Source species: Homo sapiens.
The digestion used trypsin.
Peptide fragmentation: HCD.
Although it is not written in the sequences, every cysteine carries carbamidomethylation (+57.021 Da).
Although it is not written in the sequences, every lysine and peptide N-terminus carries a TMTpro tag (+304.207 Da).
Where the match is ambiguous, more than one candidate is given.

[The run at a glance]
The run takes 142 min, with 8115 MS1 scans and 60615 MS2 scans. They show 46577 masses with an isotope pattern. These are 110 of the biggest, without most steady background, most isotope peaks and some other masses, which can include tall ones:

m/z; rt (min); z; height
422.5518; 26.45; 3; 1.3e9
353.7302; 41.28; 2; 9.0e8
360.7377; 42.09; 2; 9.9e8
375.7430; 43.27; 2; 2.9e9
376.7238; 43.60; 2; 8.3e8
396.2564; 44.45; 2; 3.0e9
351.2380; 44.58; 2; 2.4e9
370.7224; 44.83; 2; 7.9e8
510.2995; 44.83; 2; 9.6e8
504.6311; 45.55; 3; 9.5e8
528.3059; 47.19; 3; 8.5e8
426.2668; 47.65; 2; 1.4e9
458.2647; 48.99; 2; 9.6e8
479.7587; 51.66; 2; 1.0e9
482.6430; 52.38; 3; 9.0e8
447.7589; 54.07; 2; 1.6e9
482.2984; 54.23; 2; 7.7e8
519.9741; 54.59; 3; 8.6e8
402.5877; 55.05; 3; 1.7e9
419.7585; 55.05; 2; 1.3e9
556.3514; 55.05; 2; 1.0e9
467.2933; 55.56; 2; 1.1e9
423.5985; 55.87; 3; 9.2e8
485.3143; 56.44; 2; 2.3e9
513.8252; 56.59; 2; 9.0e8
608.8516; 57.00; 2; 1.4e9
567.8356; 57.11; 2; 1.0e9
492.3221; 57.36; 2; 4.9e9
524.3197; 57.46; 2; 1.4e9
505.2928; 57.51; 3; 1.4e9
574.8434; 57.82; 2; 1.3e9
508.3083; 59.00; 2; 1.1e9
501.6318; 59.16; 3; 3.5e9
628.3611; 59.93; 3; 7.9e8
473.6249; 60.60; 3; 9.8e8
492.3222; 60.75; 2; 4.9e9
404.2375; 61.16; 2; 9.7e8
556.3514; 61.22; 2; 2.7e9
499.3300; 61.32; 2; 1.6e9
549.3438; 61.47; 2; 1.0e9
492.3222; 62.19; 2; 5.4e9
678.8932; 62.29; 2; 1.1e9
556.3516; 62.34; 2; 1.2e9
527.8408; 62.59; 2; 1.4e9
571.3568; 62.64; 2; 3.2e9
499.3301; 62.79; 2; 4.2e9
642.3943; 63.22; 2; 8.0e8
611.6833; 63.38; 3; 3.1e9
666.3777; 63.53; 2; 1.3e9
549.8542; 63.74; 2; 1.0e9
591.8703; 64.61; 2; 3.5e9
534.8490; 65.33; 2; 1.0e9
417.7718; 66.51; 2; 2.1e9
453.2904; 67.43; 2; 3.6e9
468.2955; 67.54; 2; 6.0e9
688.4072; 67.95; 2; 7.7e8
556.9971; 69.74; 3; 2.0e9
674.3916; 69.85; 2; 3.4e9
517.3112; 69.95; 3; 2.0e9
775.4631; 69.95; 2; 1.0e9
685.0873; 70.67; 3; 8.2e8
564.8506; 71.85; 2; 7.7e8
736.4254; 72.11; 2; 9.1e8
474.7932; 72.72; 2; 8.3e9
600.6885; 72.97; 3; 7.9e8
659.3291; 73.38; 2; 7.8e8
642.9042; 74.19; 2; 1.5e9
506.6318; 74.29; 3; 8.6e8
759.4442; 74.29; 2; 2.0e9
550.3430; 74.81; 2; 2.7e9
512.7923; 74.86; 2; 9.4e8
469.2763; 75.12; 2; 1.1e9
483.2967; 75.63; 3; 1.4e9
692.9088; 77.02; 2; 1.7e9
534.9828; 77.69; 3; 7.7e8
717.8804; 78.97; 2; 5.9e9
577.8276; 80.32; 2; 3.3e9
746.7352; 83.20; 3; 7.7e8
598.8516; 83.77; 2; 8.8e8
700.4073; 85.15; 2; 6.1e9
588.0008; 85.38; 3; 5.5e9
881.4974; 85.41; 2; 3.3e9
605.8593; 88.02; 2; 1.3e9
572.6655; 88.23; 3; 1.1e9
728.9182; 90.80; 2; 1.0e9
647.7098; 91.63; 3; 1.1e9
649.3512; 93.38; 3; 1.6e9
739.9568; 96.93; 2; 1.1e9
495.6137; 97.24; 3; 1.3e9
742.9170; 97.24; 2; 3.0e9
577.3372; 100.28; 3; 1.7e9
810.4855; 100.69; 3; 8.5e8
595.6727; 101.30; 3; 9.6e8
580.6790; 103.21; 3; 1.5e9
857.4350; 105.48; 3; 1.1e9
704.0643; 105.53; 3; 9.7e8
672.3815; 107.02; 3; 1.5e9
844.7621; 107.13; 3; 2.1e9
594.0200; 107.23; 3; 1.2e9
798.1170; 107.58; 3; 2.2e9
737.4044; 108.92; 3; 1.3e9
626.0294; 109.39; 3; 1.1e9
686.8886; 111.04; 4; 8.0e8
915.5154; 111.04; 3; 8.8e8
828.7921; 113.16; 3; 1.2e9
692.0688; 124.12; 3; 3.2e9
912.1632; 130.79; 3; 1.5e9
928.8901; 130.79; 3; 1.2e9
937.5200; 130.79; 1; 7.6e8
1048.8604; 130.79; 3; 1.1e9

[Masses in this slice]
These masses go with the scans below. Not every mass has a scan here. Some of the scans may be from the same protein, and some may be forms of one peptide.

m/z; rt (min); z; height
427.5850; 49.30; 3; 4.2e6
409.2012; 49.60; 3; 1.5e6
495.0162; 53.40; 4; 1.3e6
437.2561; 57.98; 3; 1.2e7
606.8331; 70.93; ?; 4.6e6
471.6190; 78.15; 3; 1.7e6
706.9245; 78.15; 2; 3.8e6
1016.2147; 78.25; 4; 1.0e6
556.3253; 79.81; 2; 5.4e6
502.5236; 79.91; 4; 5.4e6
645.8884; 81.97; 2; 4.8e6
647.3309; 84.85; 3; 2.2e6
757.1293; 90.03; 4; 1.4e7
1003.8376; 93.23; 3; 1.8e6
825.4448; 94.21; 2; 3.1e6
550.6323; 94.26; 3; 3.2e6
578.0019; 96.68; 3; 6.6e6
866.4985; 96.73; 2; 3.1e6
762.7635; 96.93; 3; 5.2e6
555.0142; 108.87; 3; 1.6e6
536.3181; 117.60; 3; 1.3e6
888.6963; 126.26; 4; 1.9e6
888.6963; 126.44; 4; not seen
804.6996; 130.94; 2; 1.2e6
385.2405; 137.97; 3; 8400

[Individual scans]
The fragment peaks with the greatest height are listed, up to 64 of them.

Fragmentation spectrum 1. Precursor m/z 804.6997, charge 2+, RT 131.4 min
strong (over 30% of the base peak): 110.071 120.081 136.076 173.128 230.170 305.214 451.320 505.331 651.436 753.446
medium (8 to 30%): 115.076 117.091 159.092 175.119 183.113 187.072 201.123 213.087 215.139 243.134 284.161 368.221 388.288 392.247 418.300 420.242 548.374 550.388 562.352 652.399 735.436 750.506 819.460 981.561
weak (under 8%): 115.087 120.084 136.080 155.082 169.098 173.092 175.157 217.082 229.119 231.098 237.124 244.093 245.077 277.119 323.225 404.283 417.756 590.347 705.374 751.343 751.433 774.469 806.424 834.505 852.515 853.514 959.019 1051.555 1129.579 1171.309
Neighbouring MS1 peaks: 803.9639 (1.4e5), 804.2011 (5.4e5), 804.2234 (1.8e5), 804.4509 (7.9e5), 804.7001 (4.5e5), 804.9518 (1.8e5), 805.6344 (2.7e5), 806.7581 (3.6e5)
Ranked matches: none found
Part of the spectrum fits: SIFTVEGAEKEDEGVYTVTVK (4+), giving y1 451.320, b2 505.331, y2 550.388, y3 651.436, b3 652.399, y4 750.506, b4 753.446, b5 852.515, b6 981.561

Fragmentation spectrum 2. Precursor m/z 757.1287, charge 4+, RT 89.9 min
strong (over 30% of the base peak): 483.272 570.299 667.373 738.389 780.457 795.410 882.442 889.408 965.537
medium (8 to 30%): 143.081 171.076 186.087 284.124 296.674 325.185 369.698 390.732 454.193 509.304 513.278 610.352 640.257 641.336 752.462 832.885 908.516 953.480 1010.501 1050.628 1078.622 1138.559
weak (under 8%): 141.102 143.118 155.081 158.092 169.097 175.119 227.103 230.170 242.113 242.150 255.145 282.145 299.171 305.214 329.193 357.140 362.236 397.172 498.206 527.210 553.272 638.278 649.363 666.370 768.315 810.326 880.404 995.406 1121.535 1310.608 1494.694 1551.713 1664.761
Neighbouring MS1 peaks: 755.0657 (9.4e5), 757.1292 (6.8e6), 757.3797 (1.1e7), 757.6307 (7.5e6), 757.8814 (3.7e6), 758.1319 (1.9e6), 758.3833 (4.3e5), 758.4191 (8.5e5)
Ranked matches:
#1 GFTGLQGLP[Oxidation]GP[Oxidation]P[Oxidation]GPSGDQGASGPAGPSGPR (70%)
Labelled peaks: [(667.373, "b4"), (965.537, "b7"), (780.457, "b5"), (882.442, "y10"), (738.389, "y8"), (889.408, "y20²⁺"), (570.299, "y6"), (795.410, "y9"), (171.076, "internal P[Oxidation]G"), (1010.501, "y12"), (513.278, "y5"), (641.336, "y7"), (908.516, "b6"), (752.462, "a5"), (1078.622, "b8"), (610.352, "b3"), (1138.559, "y13"), (143.081, "internal P[Oxidation]G-CO"), (509.304, "b2"), (186.087, "internal QG"), (369.698, "y8²⁺"), (454.193, "internal P[Oxidation]GP[Oxidation]P[Oxidation]G"), (284.124, "internal P[Oxidation]GP[Oxidation]"), (953.480, "y11"), (1050.628, "a8"), (832.885, "y19²⁺"), (155.081, "internal GP"), (1664.761, "y19"), (362.236, "b1"), (649.363, "b4-H2O"), (1121.535, "y13-NH3"), (357.140, "internal PSGD"), (1310.608, "y15"), (299.171, "internal GLQ"), (397.172, "internal P[Oxidation]GP[Oxidation]P[Oxidation]"), (527.210, "internal P[Oxidation]GPSGD"), (1551.713, "y18"), (242.113, "internal GPS"), (329.193, "y3"), (1494.694, "y17"), (158.092, "y1-NH3"), (553.272, "y6-NH3"), (305.214, "whole tag"), (242.150, "internal LQ"), (255.145, "y2-NH3"), (141.102, "internal PA-CO"), (227.103, "internal P[Oxidation]P[Oxidation]"), (880.404, "y20-H2O²⁺"), (169.097, "internal PA"), (175.119, "y1")]

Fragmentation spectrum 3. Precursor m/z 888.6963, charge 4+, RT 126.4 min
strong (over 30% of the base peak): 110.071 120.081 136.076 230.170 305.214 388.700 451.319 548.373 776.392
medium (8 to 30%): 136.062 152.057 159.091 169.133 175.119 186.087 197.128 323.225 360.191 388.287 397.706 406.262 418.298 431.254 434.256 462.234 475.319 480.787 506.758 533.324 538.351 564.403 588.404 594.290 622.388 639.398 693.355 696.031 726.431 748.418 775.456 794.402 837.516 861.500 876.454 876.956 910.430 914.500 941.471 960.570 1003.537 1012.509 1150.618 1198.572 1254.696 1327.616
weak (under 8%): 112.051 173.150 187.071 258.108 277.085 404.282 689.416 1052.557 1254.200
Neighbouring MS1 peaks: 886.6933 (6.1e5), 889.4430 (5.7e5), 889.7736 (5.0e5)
Ranked matches:
#1 ECVTFAADEPVYIAGQQAFFNYSTSK (99%)
Labelled peaks: [(120.081, "immonium F"), (451.319, "y1"), (776.392, "b4-H2O"), (136.076, "immonium Y"), (305.214, "whole tag"), (434.256, "b1"), (538.351, "y2"), (1327.616, "b9"), (794.402, "b4"), (726.431, "y4"), (169.133, "internal PV-CO"), (639.398, "y3"), (693.355, "b3"), (360.191, "internal PVY"), (197.128, "internal PV"), (594.290, "b2"), (1012.509, "b6"), (941.471, "b5"), (406.262, "a1"), (1198.572, "b8"), (1003.537, "y6"), (186.087, "internal GQ"), (258.108, "internal AAD"), (187.071, "internal AD")]

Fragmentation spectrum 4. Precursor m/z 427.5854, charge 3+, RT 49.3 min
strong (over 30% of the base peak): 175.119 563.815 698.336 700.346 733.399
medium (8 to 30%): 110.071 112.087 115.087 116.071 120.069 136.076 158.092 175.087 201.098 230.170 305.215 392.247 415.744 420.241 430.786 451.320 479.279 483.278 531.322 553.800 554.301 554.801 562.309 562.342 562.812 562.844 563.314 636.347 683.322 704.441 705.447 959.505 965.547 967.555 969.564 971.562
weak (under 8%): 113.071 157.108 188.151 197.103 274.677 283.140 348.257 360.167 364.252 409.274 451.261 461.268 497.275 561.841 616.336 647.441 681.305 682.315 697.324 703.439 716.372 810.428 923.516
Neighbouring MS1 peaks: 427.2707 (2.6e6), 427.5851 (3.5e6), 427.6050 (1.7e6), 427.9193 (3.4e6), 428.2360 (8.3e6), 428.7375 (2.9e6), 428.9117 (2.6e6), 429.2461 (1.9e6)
Ranked matches:
#1 SRPGQYIR (99%)
Labelled peaks: [(175.119, "y1"), (733.399, "y6"), (112.087, "immonium R-NH3"), (136.076, "immonium Y"), (158.092, "y1-NH3"), (392.247, "b1"), (636.347, "y5"), (305.215, "whole tag"), (415.744, "b5²⁺"), (531.322, "b2-NH3"), (497.275, "b6²⁺"), (716.372, "y6-NH3"), (157.108, "y1-H2O"), (283.140, "internal PGQ"), (451.261, "y3"), (274.677, "b2²⁺"), (364.252, "a1")]

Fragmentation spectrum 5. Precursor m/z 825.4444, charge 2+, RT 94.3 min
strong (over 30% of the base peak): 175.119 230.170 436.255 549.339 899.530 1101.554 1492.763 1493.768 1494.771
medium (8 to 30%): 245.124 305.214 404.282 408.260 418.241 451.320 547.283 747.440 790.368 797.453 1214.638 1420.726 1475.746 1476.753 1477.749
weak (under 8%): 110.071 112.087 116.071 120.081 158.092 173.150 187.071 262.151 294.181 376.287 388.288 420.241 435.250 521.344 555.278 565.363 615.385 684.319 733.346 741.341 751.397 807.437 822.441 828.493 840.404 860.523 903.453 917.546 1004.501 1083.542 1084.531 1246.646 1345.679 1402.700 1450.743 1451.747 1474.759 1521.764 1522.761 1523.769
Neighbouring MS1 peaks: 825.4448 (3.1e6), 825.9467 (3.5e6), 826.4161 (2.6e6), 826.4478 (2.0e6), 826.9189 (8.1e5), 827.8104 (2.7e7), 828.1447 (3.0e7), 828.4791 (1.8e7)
Ranked matches:
#1 MLPTLGGEEGVSR (99%)
Labelled peaks: [(436.255, "b1"), (1101.554, "y11"), (175.119, "y1"), (549.339, "b2"), (899.530, "b6-H2O"), (418.241, "y4"), (305.214, "whole tag"), (1214.638, "y12"), (408.260, "a1"), (547.283, "y5"), (790.368, "y8"), (747.440, "b4"), (245.124, "y2-NH3"), (521.344, "a2"), (903.453, "y9"), (1084.531, "y11-NH3"), (112.087, "immonium R-NH3"), (1004.501, "y10"), (158.092, "y1-NH3"), (1083.542, "y11-H2O"), (555.278, "internal PTLGGE"), (262.151, "y2"), (860.523, "b5"), (733.346, "y7"), (917.546, "b6"), (187.071, "internal GE")]

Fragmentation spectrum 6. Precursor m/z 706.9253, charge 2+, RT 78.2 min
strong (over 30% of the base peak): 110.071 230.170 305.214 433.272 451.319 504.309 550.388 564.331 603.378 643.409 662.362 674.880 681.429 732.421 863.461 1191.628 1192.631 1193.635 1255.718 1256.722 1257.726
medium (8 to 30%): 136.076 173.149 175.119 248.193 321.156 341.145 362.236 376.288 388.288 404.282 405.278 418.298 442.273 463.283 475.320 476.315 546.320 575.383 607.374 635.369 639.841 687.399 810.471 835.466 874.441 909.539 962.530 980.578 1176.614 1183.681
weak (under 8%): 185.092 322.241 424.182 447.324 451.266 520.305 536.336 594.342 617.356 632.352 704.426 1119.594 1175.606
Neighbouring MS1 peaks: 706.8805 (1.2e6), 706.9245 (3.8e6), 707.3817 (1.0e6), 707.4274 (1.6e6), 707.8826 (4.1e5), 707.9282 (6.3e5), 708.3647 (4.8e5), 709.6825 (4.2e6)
Ranked matches:
#1 QAVEMVK (99%)
Labelled peaks: [(451.319, "y1"), (433.272, "b1"), (732.421, "b4"), (504.309, "b2"), (305.214, "whole tag"), (863.461, "b5"), (603.378, "b3"), (681.429, "y3"), (550.388, "y2"), (962.530, "b6"), (810.471, "y4"), (405.278, "a1"), (980.578, "y6"), (575.383, "a3"), (909.539, "y5"), (476.315, "a2"), (835.466, "a5"), (704.426, "a4")]

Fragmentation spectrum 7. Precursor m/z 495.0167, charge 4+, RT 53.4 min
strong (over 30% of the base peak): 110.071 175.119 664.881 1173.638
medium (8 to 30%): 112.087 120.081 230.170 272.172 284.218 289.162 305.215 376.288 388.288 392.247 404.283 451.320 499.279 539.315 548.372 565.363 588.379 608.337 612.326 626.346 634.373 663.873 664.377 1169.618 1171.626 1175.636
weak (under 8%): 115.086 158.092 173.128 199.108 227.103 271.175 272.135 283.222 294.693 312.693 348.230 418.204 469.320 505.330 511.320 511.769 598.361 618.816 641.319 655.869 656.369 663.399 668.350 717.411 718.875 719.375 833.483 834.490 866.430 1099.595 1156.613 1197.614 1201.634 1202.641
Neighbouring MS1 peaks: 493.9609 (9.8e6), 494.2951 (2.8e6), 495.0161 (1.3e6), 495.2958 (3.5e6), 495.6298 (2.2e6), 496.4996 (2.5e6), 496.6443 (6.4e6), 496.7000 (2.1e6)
Ranked matches:
#1 SFSQPEAGGSHHK (99%)
Labelled peaks: [(110.071, "immonium H"), (305.215, "whole tag"), (451.320, "y1"), (392.247, "b1"), (120.081, "immonium F"), (539.315, "b2"), (588.379, "y2"), (612.326, "y9²⁺"), (499.279, "y7²⁺"), (626.346, "b3"), (608.337, "b3-H2O"), (294.693, "y2²⁺"), (511.320, "a2")]

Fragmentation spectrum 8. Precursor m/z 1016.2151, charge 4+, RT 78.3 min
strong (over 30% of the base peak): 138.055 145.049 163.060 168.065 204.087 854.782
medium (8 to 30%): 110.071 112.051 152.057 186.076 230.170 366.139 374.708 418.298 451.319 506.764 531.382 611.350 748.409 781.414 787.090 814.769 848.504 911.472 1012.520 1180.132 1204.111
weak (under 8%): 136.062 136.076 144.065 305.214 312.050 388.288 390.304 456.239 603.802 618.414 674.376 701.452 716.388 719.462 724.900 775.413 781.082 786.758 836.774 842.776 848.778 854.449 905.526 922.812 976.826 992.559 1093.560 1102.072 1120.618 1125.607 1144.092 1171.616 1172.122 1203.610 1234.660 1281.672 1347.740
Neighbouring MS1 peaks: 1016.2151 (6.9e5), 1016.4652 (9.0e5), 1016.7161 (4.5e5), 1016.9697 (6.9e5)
Ranked matches:
#1 LLSTEGSQN[Glycan:HexNAc2Hex8]ITYHCK (90%)
Labelled peaks: [(204.087, "HexNAc"), (138.055, "HexNAc fragment"), (854.782, "Y1³⁺"), (168.065, "HexNAc-2H2O"), (787.090, "Y0³⁺"), (748.409, "y3"), (611.350, "y2"), (186.076, "HexNAc-H2O"), (1012.520, "y5"), (418.298, "b1"), (374.708, "y3²⁺"), (531.382, "b2"), (848.504, "b5"), (911.472, "y4"), (110.071, "immonium H"), (451.319, "y1"), (1180.132, "Y0²⁺"), (366.139, "HexHexNAc"), (506.764, "y5²⁺"), (144.065, "HexNAc fragment"), (618.414, "b3"), (1281.672, "Y1²⁺"), (719.462, "b4"), (1234.660, "b9"), (905.526, "b6"), (305.214, "whole tag"), (1120.618, "b8"), (456.239, "y4²⁺"), (992.559, "b7"), (1347.740, "b10"), (1125.607, "y6"), (701.452, "b4-H2O"), (136.076, "immonium Y"), (390.304, "a1")]

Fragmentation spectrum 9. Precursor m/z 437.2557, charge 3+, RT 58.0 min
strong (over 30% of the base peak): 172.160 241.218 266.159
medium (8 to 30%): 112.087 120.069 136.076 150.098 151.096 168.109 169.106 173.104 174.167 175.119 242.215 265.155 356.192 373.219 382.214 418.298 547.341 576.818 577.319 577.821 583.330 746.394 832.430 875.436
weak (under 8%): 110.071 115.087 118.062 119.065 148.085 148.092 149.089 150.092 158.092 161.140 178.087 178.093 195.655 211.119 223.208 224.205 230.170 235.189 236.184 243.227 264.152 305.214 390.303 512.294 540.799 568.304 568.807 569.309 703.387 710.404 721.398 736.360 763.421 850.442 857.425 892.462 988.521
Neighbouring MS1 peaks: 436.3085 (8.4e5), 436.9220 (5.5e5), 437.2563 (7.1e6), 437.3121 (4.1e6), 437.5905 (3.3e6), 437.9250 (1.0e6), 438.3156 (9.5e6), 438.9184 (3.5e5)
Ranked matches:
#1 IEYARPTR (99%)
Labelled peaks: [(136.076, "immonium Y"), (175.119, "y1"), (875.436, "y7-NH3"), (373.219, "y3"), (547.341, "b2"), (382.214, "y6²⁺"), (746.394, "y6-NH3"), (583.330, "y5-NH3"), (418.298, "b1"), (112.087, "immonium R-NH3"), (356.192, "y3-NH3"), (305.214, "whole tag"), (512.294, "y4-NH3"), (892.462, "y7"), (390.303, "a1"), (710.404, "b3"), (158.092, "y1-NH3"), (763.421, "y6")]

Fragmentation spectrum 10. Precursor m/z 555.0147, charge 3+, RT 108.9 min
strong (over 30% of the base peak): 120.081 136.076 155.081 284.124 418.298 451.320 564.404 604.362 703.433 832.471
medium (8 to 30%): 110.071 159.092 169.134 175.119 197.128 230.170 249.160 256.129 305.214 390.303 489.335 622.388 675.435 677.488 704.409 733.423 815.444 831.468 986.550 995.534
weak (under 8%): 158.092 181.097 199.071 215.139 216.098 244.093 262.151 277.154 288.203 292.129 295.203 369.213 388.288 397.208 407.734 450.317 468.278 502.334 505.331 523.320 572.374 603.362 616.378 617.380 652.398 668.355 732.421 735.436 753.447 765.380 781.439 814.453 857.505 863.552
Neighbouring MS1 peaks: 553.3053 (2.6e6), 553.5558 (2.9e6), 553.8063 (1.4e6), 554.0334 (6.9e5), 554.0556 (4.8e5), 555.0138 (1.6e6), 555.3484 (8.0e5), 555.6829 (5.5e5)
Ranked matches:
#1 LADVPGEILK (99%)
Labelled peaks: [(604.362, "b3"), (451.320, "y1"), (703.433, "b4"), (564.404, "y2"), (284.124, "internal PGE"), (418.298, "b1"), (305.214, "whole tag"), (489.335, "b2"), (677.488, "y3"), (675.435, "a4"), (986.550, "b7"), (390.303, "a1"), (397.208, "internal PGEI"), (857.505, "b6"), (863.552, "y5")]

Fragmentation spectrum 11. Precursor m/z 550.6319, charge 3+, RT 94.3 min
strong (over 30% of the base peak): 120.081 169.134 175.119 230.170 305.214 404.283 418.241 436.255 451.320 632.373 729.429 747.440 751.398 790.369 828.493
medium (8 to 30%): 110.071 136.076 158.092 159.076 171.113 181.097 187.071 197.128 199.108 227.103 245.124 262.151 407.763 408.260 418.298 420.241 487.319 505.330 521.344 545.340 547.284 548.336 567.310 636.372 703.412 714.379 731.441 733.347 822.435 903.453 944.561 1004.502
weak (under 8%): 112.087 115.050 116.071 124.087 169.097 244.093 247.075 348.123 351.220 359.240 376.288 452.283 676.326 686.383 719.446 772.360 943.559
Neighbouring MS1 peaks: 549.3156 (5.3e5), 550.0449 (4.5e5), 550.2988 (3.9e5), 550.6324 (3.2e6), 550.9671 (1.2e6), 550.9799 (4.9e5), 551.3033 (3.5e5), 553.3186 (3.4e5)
The same neutral mass as scan 5, at another charge and at about the same time. Recurring here: that scan's y1, y2, y4, y5, y7, y8, y9 and y10.
Ranked matches:
#1 MLPTLGGEEGVSR (99%)
Labelled peaks: [(436.255, "b1"), (790.369, "y8"), (175.119, "y1"), (747.440, "b4"), (418.241, "y4"), (729.429, "b4-H2O"), (305.214, "whole tag"), (547.284, "y5"), (733.347, "y7"), (903.453, "y9"), (408.260, "a1"), (521.344, "a2"), (262.151, "y2"), (245.124, "y2-NH3"), (158.092, "y1-NH3"), (1004.502, "y10"), (244.093, "internal GGE"), (112.087, "immonium R-NH3"), (676.326, "y6"), (719.446, "a4"), (772.360, "y8-H2O")]

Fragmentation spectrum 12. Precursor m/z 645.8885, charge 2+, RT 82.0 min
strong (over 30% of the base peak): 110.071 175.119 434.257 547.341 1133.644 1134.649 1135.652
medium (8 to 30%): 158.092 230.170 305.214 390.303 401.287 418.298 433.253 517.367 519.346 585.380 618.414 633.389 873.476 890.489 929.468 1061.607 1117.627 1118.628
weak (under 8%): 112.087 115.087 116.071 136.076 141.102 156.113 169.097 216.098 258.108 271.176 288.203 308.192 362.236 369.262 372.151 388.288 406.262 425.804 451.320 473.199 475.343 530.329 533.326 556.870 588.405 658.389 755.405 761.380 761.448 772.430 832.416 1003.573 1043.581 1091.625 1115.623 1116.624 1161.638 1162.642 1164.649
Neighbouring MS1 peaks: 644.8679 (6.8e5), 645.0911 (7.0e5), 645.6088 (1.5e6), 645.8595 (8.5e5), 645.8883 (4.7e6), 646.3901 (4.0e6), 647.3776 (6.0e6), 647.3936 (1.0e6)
Ranked matches:
#1 LTNQELLR (99%)
Labelled peaks: [(175.119, "y1"), (418.298, "b1"), (519.346, "b2"), (305.214, "whole tag"), (890.489, "b5"), (401.287, "y3"), (390.303, "a1"), (873.476, "y7"), (158.092, "y1-NH3"), (633.389, "b3"), (112.087, "immonium R-NH3"), (761.448, "b4"), (271.176, "y2-NH3"), (473.199, "internal TNQE"), (1003.573, "b6"), (755.405, "y6-NH3"), (772.430, "y6"), (288.203, "y2"), (658.389, "y5"), (372.151, "internal NQE"), (530.329, "y4")]

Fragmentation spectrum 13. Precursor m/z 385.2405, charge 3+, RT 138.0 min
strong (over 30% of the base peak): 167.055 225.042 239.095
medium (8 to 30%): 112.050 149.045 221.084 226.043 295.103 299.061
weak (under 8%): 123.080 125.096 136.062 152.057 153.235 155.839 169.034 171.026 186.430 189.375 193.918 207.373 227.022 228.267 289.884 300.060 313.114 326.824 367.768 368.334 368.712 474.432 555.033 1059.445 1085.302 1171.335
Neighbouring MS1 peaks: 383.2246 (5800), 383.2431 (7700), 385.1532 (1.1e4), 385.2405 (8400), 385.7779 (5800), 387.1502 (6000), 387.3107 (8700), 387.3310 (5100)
Ranked matches: no reliable match

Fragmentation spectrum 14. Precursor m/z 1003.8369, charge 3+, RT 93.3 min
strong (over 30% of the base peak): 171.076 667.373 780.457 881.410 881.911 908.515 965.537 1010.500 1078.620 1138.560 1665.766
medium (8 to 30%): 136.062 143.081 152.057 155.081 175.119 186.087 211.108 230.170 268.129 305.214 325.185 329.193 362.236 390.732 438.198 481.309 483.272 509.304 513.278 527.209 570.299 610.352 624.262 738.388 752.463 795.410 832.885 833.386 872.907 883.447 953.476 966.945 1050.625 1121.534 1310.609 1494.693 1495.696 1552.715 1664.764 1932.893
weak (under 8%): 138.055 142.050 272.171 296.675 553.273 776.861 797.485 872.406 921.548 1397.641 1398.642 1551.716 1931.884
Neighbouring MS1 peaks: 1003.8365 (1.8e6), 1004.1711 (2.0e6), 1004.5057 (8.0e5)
Ranked matches:
#1 GFTGLQGLP[Oxidation]GPP[Oxidation]GPSGDQGASGPAGPSGPR (70%)
Labelled peaks: [(667.373, "b4"), (881.911, "y20²⁺ iso1"), (965.537, "b7"), (881.410, "y20²⁺"), (780.457, "b5"), (171.076, "internal P[Oxidation]G"), (908.515, "b6"), (1078.620, "b8"), (1138.560, "y13"), (1010.500, "y12"), (1665.766, "y19 iso1"), (795.410, "y9"), (570.299, "y6"), (833.386, "y19²⁺ iso1"), (1050.625, "a8"), (1664.764, "y19"), (752.463, "a5"), (509.304, "b2"), (610.352, "b3"), (268.129, "internal P[Oxidation]GP"), (513.278, "y5"), (738.388, "y8"), (362.236, "b1"), (832.885, "y19²⁺"), (438.198, "internal P[Oxidation]GPP[Oxidation]G"), (1495.696, "y17 iso1"), (1552.715, "y18 iso1"), (143.081, "internal P[Oxidation]G-CO"), (1494.693, "y17"), (1932.893, "y22 iso1"), (186.087, "internal QG"), (155.081, "internal GP"), (872.907, "y20-H2O²⁺ iso1"), (1310.609, "y15"), (1121.534, "y13-NH3"), (527.209, "internal P[Oxidation]GPSGD"), (329.193, "y3"), (305.214, "whole tag"), (175.119, "y1"), (953.476, "y11"), (481.309, "a2"), (211.108, "internal PP[Oxidation]"), (1551.716, "y18"), (272.171, "y2"), (1398.642, "y16 iso1"), (1397.641, "y16"), (553.273, "y6-NH3"), (872.406, "y20-H2O²⁺"), (1931.884, "y22")]

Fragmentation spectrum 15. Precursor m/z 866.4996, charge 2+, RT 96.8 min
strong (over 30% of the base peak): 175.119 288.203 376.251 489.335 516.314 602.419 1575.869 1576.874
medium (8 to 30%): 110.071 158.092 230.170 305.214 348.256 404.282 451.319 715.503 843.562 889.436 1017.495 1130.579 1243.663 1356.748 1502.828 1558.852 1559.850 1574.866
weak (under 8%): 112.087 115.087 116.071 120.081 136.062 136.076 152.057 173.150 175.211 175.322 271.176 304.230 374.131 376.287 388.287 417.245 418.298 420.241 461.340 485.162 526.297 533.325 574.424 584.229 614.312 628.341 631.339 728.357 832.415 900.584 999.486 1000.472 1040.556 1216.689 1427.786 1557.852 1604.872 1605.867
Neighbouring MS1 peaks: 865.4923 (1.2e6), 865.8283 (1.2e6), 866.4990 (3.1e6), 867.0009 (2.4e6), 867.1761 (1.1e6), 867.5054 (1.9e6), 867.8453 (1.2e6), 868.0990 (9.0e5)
Ranked matches:
#1 ALLIQGSNDVEIR (99%)
Labelled peaks: [(516.314, "y4"), (175.119, "y1"), (288.203, "y2"), (376.251, "b1"), (602.419, "b3"), (489.335, "b2"), (305.214, "whole tag"), (715.503, "b4"), (1130.579, "y10"), (1017.495, "y9"), (889.436, "y8"), (1243.663, "y11"), (1356.748, "y12"), (348.256, "a1"), (843.562, "b5"), (158.092, "y1-NH3"), (1000.472, "y9-NH3"), (271.176, "y2-NH3"), (461.340, "a2"), (574.424, "a3"), (417.245, "y3"), (631.339, "y5"), (112.087, "immonium R-NH3"), (728.357, "y6-NH3"), (374.131, "internal GSND"), (1216.689, "b9"), (614.312, "y5-NH3"), (999.486, "y9-H2O"), (832.415, "y7"), (900.584, "b6")]

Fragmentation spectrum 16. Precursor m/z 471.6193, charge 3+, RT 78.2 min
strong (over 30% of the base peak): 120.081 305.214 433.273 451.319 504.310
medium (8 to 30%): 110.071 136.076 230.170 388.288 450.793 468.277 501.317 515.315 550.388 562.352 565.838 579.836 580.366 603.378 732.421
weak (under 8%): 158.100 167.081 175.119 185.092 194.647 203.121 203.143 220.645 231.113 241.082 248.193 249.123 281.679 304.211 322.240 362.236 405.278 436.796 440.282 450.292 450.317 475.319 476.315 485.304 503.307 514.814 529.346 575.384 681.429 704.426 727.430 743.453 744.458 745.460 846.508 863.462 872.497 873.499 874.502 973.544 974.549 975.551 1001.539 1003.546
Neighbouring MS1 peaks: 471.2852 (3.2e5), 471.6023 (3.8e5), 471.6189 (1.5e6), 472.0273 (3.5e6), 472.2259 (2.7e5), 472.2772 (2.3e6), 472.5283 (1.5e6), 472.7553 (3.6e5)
Same neutral mass as scan 6, at another charge and at about the same time. Shared peaks include scan 6's b1, b2, b3, b4, b5, y1, y2 and y3.
Ranked matches:
#1 QAVEMVK (99%)
Labelled peaks: [(451.319, "y1"), (504.310, "b2"), (305.214, "whole tag"), (433.273, "b1"), (732.421, "b4"), (603.378, "b3"), (550.388, "y2"), (681.429, "y3"), (476.315, "a2"), (575.384, "a3"), (405.278, "a1"), (704.426, "a4"), (863.462, "b5")]

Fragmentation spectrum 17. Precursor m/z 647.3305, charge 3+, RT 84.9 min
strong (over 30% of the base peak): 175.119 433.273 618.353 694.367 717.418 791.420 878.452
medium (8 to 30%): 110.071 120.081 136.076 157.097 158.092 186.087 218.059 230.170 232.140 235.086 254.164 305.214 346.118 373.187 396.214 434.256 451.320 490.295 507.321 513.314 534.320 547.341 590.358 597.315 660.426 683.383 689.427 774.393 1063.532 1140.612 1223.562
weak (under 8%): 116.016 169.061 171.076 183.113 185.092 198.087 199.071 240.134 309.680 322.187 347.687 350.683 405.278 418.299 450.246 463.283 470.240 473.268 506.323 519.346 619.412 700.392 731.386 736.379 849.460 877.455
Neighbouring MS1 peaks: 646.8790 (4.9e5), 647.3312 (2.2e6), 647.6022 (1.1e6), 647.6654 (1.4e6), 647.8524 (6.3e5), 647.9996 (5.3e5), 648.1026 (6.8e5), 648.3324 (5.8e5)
Ranked matches:
#1 QGQVCGQSPPFQFR (99%)
Labelled peaks: [(618.353, "b3"), (791.420, "y6"), (694.367, "y5"), (433.273, "b1"), (175.119, "y1"), (717.418, "b4"), (878.452, "y7"), (490.295, "b2"), (590.358, "a3"), (305.214, "whole tag"), (396.214, "y6²⁺"), (120.081, "immonium F"), (1063.532, "y9"), (774.393, "y6-NH3"), (186.087, "internal GQ"), (689.427, "a4"), (1223.562, "y10"), (157.097, "internal SP-CO"), (346.118, "internal CGQ"), (218.059, "internal CG"), (373.187, "internal PFQ"), (597.315, "y4"), (158.092, "y1-NH3"), (322.187, "y2"), (470.240, "internal PPFQ"), (347.687, "y5²⁺"), (849.460, "a5"), (450.246, "y3"), (473.268, "b2-NH3"), (185.092, "internal SP"), (877.455, "b5"), (405.278, "a1"), (700.392, "b4-NH3")]

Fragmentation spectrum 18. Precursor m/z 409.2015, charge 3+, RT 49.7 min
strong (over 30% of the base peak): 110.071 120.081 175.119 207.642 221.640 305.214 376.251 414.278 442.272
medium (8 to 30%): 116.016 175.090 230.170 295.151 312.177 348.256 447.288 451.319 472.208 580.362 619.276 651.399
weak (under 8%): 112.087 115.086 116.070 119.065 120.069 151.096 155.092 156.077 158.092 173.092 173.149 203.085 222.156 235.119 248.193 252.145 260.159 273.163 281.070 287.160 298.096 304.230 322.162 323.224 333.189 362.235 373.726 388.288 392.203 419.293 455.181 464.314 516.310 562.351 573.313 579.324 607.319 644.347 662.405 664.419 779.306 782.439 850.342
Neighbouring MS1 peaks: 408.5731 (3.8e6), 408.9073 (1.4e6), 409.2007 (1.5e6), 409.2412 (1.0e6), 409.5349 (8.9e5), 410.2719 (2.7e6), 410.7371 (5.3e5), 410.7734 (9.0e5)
Ranked matches:
#1 AACFCHR (99%)
Labelled peaks: [(110.071, "immonium H"), (175.119, "y1"), (305.214, "whole tag"), (376.251, "b1"), (120.081, "immonium F"), (447.288, "b2"), (472.208, "y3"), (619.276, "y4"), (312.177, "y2"), (348.256, "a1"), (295.151, "y2-NH3"), (158.092, "y1-NH3"), (607.319, "b3"), (112.087, "immonium R-NH3"), (419.293, "a2"), (579.324, "a3"), (779.306, "y5"), (850.342, "y6"), (455.181, "y3-NH3")]

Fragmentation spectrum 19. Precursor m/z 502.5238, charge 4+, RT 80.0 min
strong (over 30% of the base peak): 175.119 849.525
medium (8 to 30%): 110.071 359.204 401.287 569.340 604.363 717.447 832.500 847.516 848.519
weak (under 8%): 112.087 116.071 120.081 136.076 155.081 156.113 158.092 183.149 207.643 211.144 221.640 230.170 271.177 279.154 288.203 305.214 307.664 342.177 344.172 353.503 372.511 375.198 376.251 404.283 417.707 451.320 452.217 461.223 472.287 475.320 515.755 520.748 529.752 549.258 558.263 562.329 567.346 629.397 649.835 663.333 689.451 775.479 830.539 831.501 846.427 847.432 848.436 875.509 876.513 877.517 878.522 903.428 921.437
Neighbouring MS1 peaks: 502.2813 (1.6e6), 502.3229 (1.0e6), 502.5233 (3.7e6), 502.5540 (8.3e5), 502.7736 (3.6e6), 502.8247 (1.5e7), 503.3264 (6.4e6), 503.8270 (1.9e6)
Ranked matches:
#1 HDGYGSHGPLLPLPSR (99%)
Labelled peaks: [(175.119, "y1"), (569.340, "y5"), (110.071, "immonium H"), (359.204, "y3"), (158.092, "y1-NH3"), (342.177, "y3-NH3"), (558.263, "b8²⁺"), (305.214, "whole tag"), (136.076, "immonium Y"), (372.511, "b8³⁺"), (353.503, "b7³⁺"), (520.748, "b7-H2O²⁺"), (221.640, "b1²⁺"), (307.664, "b3²⁺"), (112.087, "immonium R-NH3"), (452.217, "b6-H2O²⁺"), (663.333, "b10²⁺"), (549.258, "b8-H2O²⁺"), (461.223, "b6²⁺"), (529.752, "b7²⁺"), (903.428, "b6-H2O"), (921.437, "b6"), (472.287, "y4"), (279.154, "b2²⁺"), (417.707, "b5²⁺")]

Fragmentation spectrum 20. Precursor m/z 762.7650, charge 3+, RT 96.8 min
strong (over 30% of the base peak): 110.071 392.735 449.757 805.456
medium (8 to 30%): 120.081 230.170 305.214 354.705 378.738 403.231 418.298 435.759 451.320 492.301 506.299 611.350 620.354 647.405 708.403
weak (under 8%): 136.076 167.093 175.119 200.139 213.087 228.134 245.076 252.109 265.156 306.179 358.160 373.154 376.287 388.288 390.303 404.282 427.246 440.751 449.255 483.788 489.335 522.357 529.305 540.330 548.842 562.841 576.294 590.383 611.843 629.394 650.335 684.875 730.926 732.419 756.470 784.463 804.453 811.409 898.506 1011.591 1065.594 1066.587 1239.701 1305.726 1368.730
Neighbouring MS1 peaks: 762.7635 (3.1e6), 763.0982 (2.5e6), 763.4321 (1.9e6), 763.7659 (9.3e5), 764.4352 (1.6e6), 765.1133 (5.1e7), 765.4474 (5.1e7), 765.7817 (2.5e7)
Ranked matches:
#1 IATGHNIIDELPPCK (99%)
Labelled peaks: [(449.757, "b6²⁺"), (805.456, "y4"), (110.071, "immonium H"), (392.735, "b5²⁺"), (708.403, "y3"), (647.405, "b4"), (506.299, "b7²⁺"), (403.231, "y4²⁺"), (620.354, "b9²⁺"), (451.320, "y1"), (354.705, "y3²⁺"), (611.350, "y2"), (418.298, "b1"), (305.214, "whole tag"), (784.463, "b5"), (898.506, "b6"), (590.383, "b3"), (489.335, "b2"), (252.109, "internal HN"), (440.751, "b6-H2O²⁺"), (684.875, "b10²⁺"), (562.841, "b8²⁺"), (611.843, "b9-NH3²⁺"), (200.139, "internal NI-CO"), (756.470, "a5"), (390.303, "a1"), (228.134, "internal NI"), (1011.591, "b7"), (1239.701, "b9"), (245.076, "internal DE"), (732.419, "b11-H2O²⁺"), (629.394, "b4-H2O"), (358.160, "internal IDE"), (306.179, "y2²⁺")]

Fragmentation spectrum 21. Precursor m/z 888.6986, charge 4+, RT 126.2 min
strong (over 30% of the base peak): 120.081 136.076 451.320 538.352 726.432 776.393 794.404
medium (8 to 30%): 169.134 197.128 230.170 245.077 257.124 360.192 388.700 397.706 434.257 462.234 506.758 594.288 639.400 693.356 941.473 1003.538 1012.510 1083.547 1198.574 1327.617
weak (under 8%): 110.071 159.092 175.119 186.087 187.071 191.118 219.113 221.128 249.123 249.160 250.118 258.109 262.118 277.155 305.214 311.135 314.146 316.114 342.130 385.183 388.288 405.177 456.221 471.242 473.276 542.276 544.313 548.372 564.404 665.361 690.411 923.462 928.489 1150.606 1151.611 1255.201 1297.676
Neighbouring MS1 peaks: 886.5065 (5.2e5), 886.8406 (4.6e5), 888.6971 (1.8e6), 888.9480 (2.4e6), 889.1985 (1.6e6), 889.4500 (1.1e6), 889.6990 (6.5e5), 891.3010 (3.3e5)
The same precursor as scan 3 and at about the same time. Recurring here: scan 3's b6, b8, b9, y1, y2, y3, y4 and y6.
Ranked matches:
#1 ECVTFAADEPVYIAGQQAFFNYSTSK (99%)
Labelled peaks: [(120.081, "immonium F"), (451.320, "y1"), (726.432, "y4"), (794.404, "b4"), (136.076, "immonium Y"), (538.352, "y2"), (776.393, "b4-H2O"), (693.356, "b3"), (639.400, "y3"), (197.128, "internal PV"), (169.134, "internal PV-CO"), (1327.617, "b9"), (360.192, "internal PVY"), (1012.510, "b6"), (594.288, "b2"), (941.473, "b5"), (434.257, "b1"), (1083.547, "b7"), (1198.574, "b8"), (245.077, "internal DE"), (1003.538, "y6"), (257.124, "internal QQ"), (305.214, "whole tag"), (258.109, "internal AAD"), (219.113, "internal FA"), (1151.611, "y7 iso1"), (665.361, "a3"), (385.183, "internal AGQQ"), (1150.606, "y7"), (262.118, "internal FN"), (249.160, "internal YI-CO"), (186.087, "internal GQ"), (923.462, "b5-H2O"), (405.177, "internal FAAD"), (187.071, "internal AD"), (473.276, "internal PVYI"), (316.114, "internal ADE"), (1297.676, "y8"), (314.146, "internal GQQ"), (342.130, "internal DEP"), (249.123, "internal TF"), (191.118, "internal FA-CO"), (221.128, "internal TF-CO"), (277.155, "internal YI"), (544.313, "internal PVYIA")]

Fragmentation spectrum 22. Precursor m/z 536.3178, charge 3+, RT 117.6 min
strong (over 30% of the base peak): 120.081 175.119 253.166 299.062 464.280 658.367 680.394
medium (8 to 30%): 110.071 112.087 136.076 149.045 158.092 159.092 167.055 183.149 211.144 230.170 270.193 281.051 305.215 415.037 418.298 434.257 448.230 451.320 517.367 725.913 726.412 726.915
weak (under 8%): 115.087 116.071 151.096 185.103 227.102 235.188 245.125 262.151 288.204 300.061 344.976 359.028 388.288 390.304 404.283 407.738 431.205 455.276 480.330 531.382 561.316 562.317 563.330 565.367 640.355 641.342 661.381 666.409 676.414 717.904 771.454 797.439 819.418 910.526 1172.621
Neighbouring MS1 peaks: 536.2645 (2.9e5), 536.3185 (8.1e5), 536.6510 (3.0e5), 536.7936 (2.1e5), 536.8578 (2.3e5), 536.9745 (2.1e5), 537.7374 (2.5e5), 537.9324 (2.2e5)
Ranked matches:
#1 LFDIRPIWSR (99%)
Labelled peaks: [(464.280, "y7²⁺"), (658.367, "y5"), (175.119, "y1"), (680.394, "b3"), (120.081, "immonium F"), (418.298, "b1"), (159.092, "immonium W"), (305.215, "whole tag"), (112.087, "immonium R-NH3"), (183.149, "internal PI-CO"), (211.144, "internal PI"), (270.193, "internal IR"), (158.092, "y1-NH3"), (448.230, "y3"), (797.439, "y6-NH3"), (1172.621, "y9-NH3"), (390.304, "a1"), (431.205, "y3-NH3"), (245.125, "y2-NH3"), (262.151, "y2"), (455.276, "y7-H2O²⁺"), (640.355, "y5-H2O"), (910.526, "y7-NH3"), (407.738, "y6²⁺"), (565.367, "b2"), (641.342, "y5-NH3"), (561.316, "y4"), (480.330, "internal IRPI")]

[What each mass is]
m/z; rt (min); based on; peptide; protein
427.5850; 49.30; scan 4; SRPGQYIR; NHERF2
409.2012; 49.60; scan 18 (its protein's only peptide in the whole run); AACFCHR; GTF2H3 (rests on one peptide)
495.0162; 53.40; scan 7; SFSQPEAGGSHHK; HNRNPLL
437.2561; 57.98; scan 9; IEYARPTR; HNRNPLL
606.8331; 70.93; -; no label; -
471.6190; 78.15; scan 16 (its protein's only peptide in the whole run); QAVEMVK; HSPA13 (rests on one peptide)
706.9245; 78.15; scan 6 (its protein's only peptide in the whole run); QAVEMVK; HSPA13 (rests on one peptide)
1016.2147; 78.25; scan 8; LLSTEGSQN[Glycan:HexNAc2Hex8]ITYHCK; COL2A1
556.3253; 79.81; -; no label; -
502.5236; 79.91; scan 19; HDGYGSHGPLLPLPSR; HNRNPLL
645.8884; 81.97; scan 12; LTNQELLR; TMEM214
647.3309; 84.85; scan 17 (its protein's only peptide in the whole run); QGQVCGQSPPFQFR; CALCOCO1 (rests on one peptide)
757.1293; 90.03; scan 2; GFTGLQGLP[Oxidation]GP[Oxidation]P[Oxidation]GPSGDQGASGPAGPSGPR (uncertain); COL2A1, if the peptide is right
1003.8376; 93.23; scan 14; GFTGLQGLP[Oxidation]GPP[Oxidation]GPSGDQGASGPAGPSGPR (uncertain); COL2A1, if the peptide is right
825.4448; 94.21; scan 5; MLPTLGGEEGVSR; GTF3C5
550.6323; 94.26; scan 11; MLPTLGGEEGVSR; GTF3C5
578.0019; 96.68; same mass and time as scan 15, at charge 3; ALLIQGSNDVEIR; COL2A1
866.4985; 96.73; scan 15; ALLIQGSNDVEIR; COL2A1
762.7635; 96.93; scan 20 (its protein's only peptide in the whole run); IATGHNIIDELPPCK; SYPL1 (rests on one peptide)
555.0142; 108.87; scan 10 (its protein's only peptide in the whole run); LADVPGEILK; MSH3 (rests on one peptide)
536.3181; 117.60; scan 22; LFDIRPIWSR; GTF3C5
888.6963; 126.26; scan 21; ECVTFAADEPVYIAGQQAFFNYSTSK; HNRNPLL
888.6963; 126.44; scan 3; ECVTFAADEPVYIAGQQAFFNYSTSK; HNRNPLL
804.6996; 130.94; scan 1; no label; -
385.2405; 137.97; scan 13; no label; -

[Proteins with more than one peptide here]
- Scans 3, 7, 9, 19 and 21: 4 peptides of Heterogeneous nuclear ribonucleoprotein L-like (HNRNPLL, Q8WVV9). These scans cover residues 59-71, 126-151, 239-246 and 288-303 of its 542 residues.
- Scans 5, 11 and 22: 2 peptides of General transcription factor 3C polypeptide 5 (GTF3C5, Q9Y5Q8). These scans cover residues 39-51 and 257-266 of its 519 residues.
- Scans 8 and 15: 2 peptides of Collagen alpha-1(II) chain (COL2A1, P02458). These scans cover residues 1380-1394 and 1410-1422 of its 1487 residues. Scans 2 and 14 may belong here too.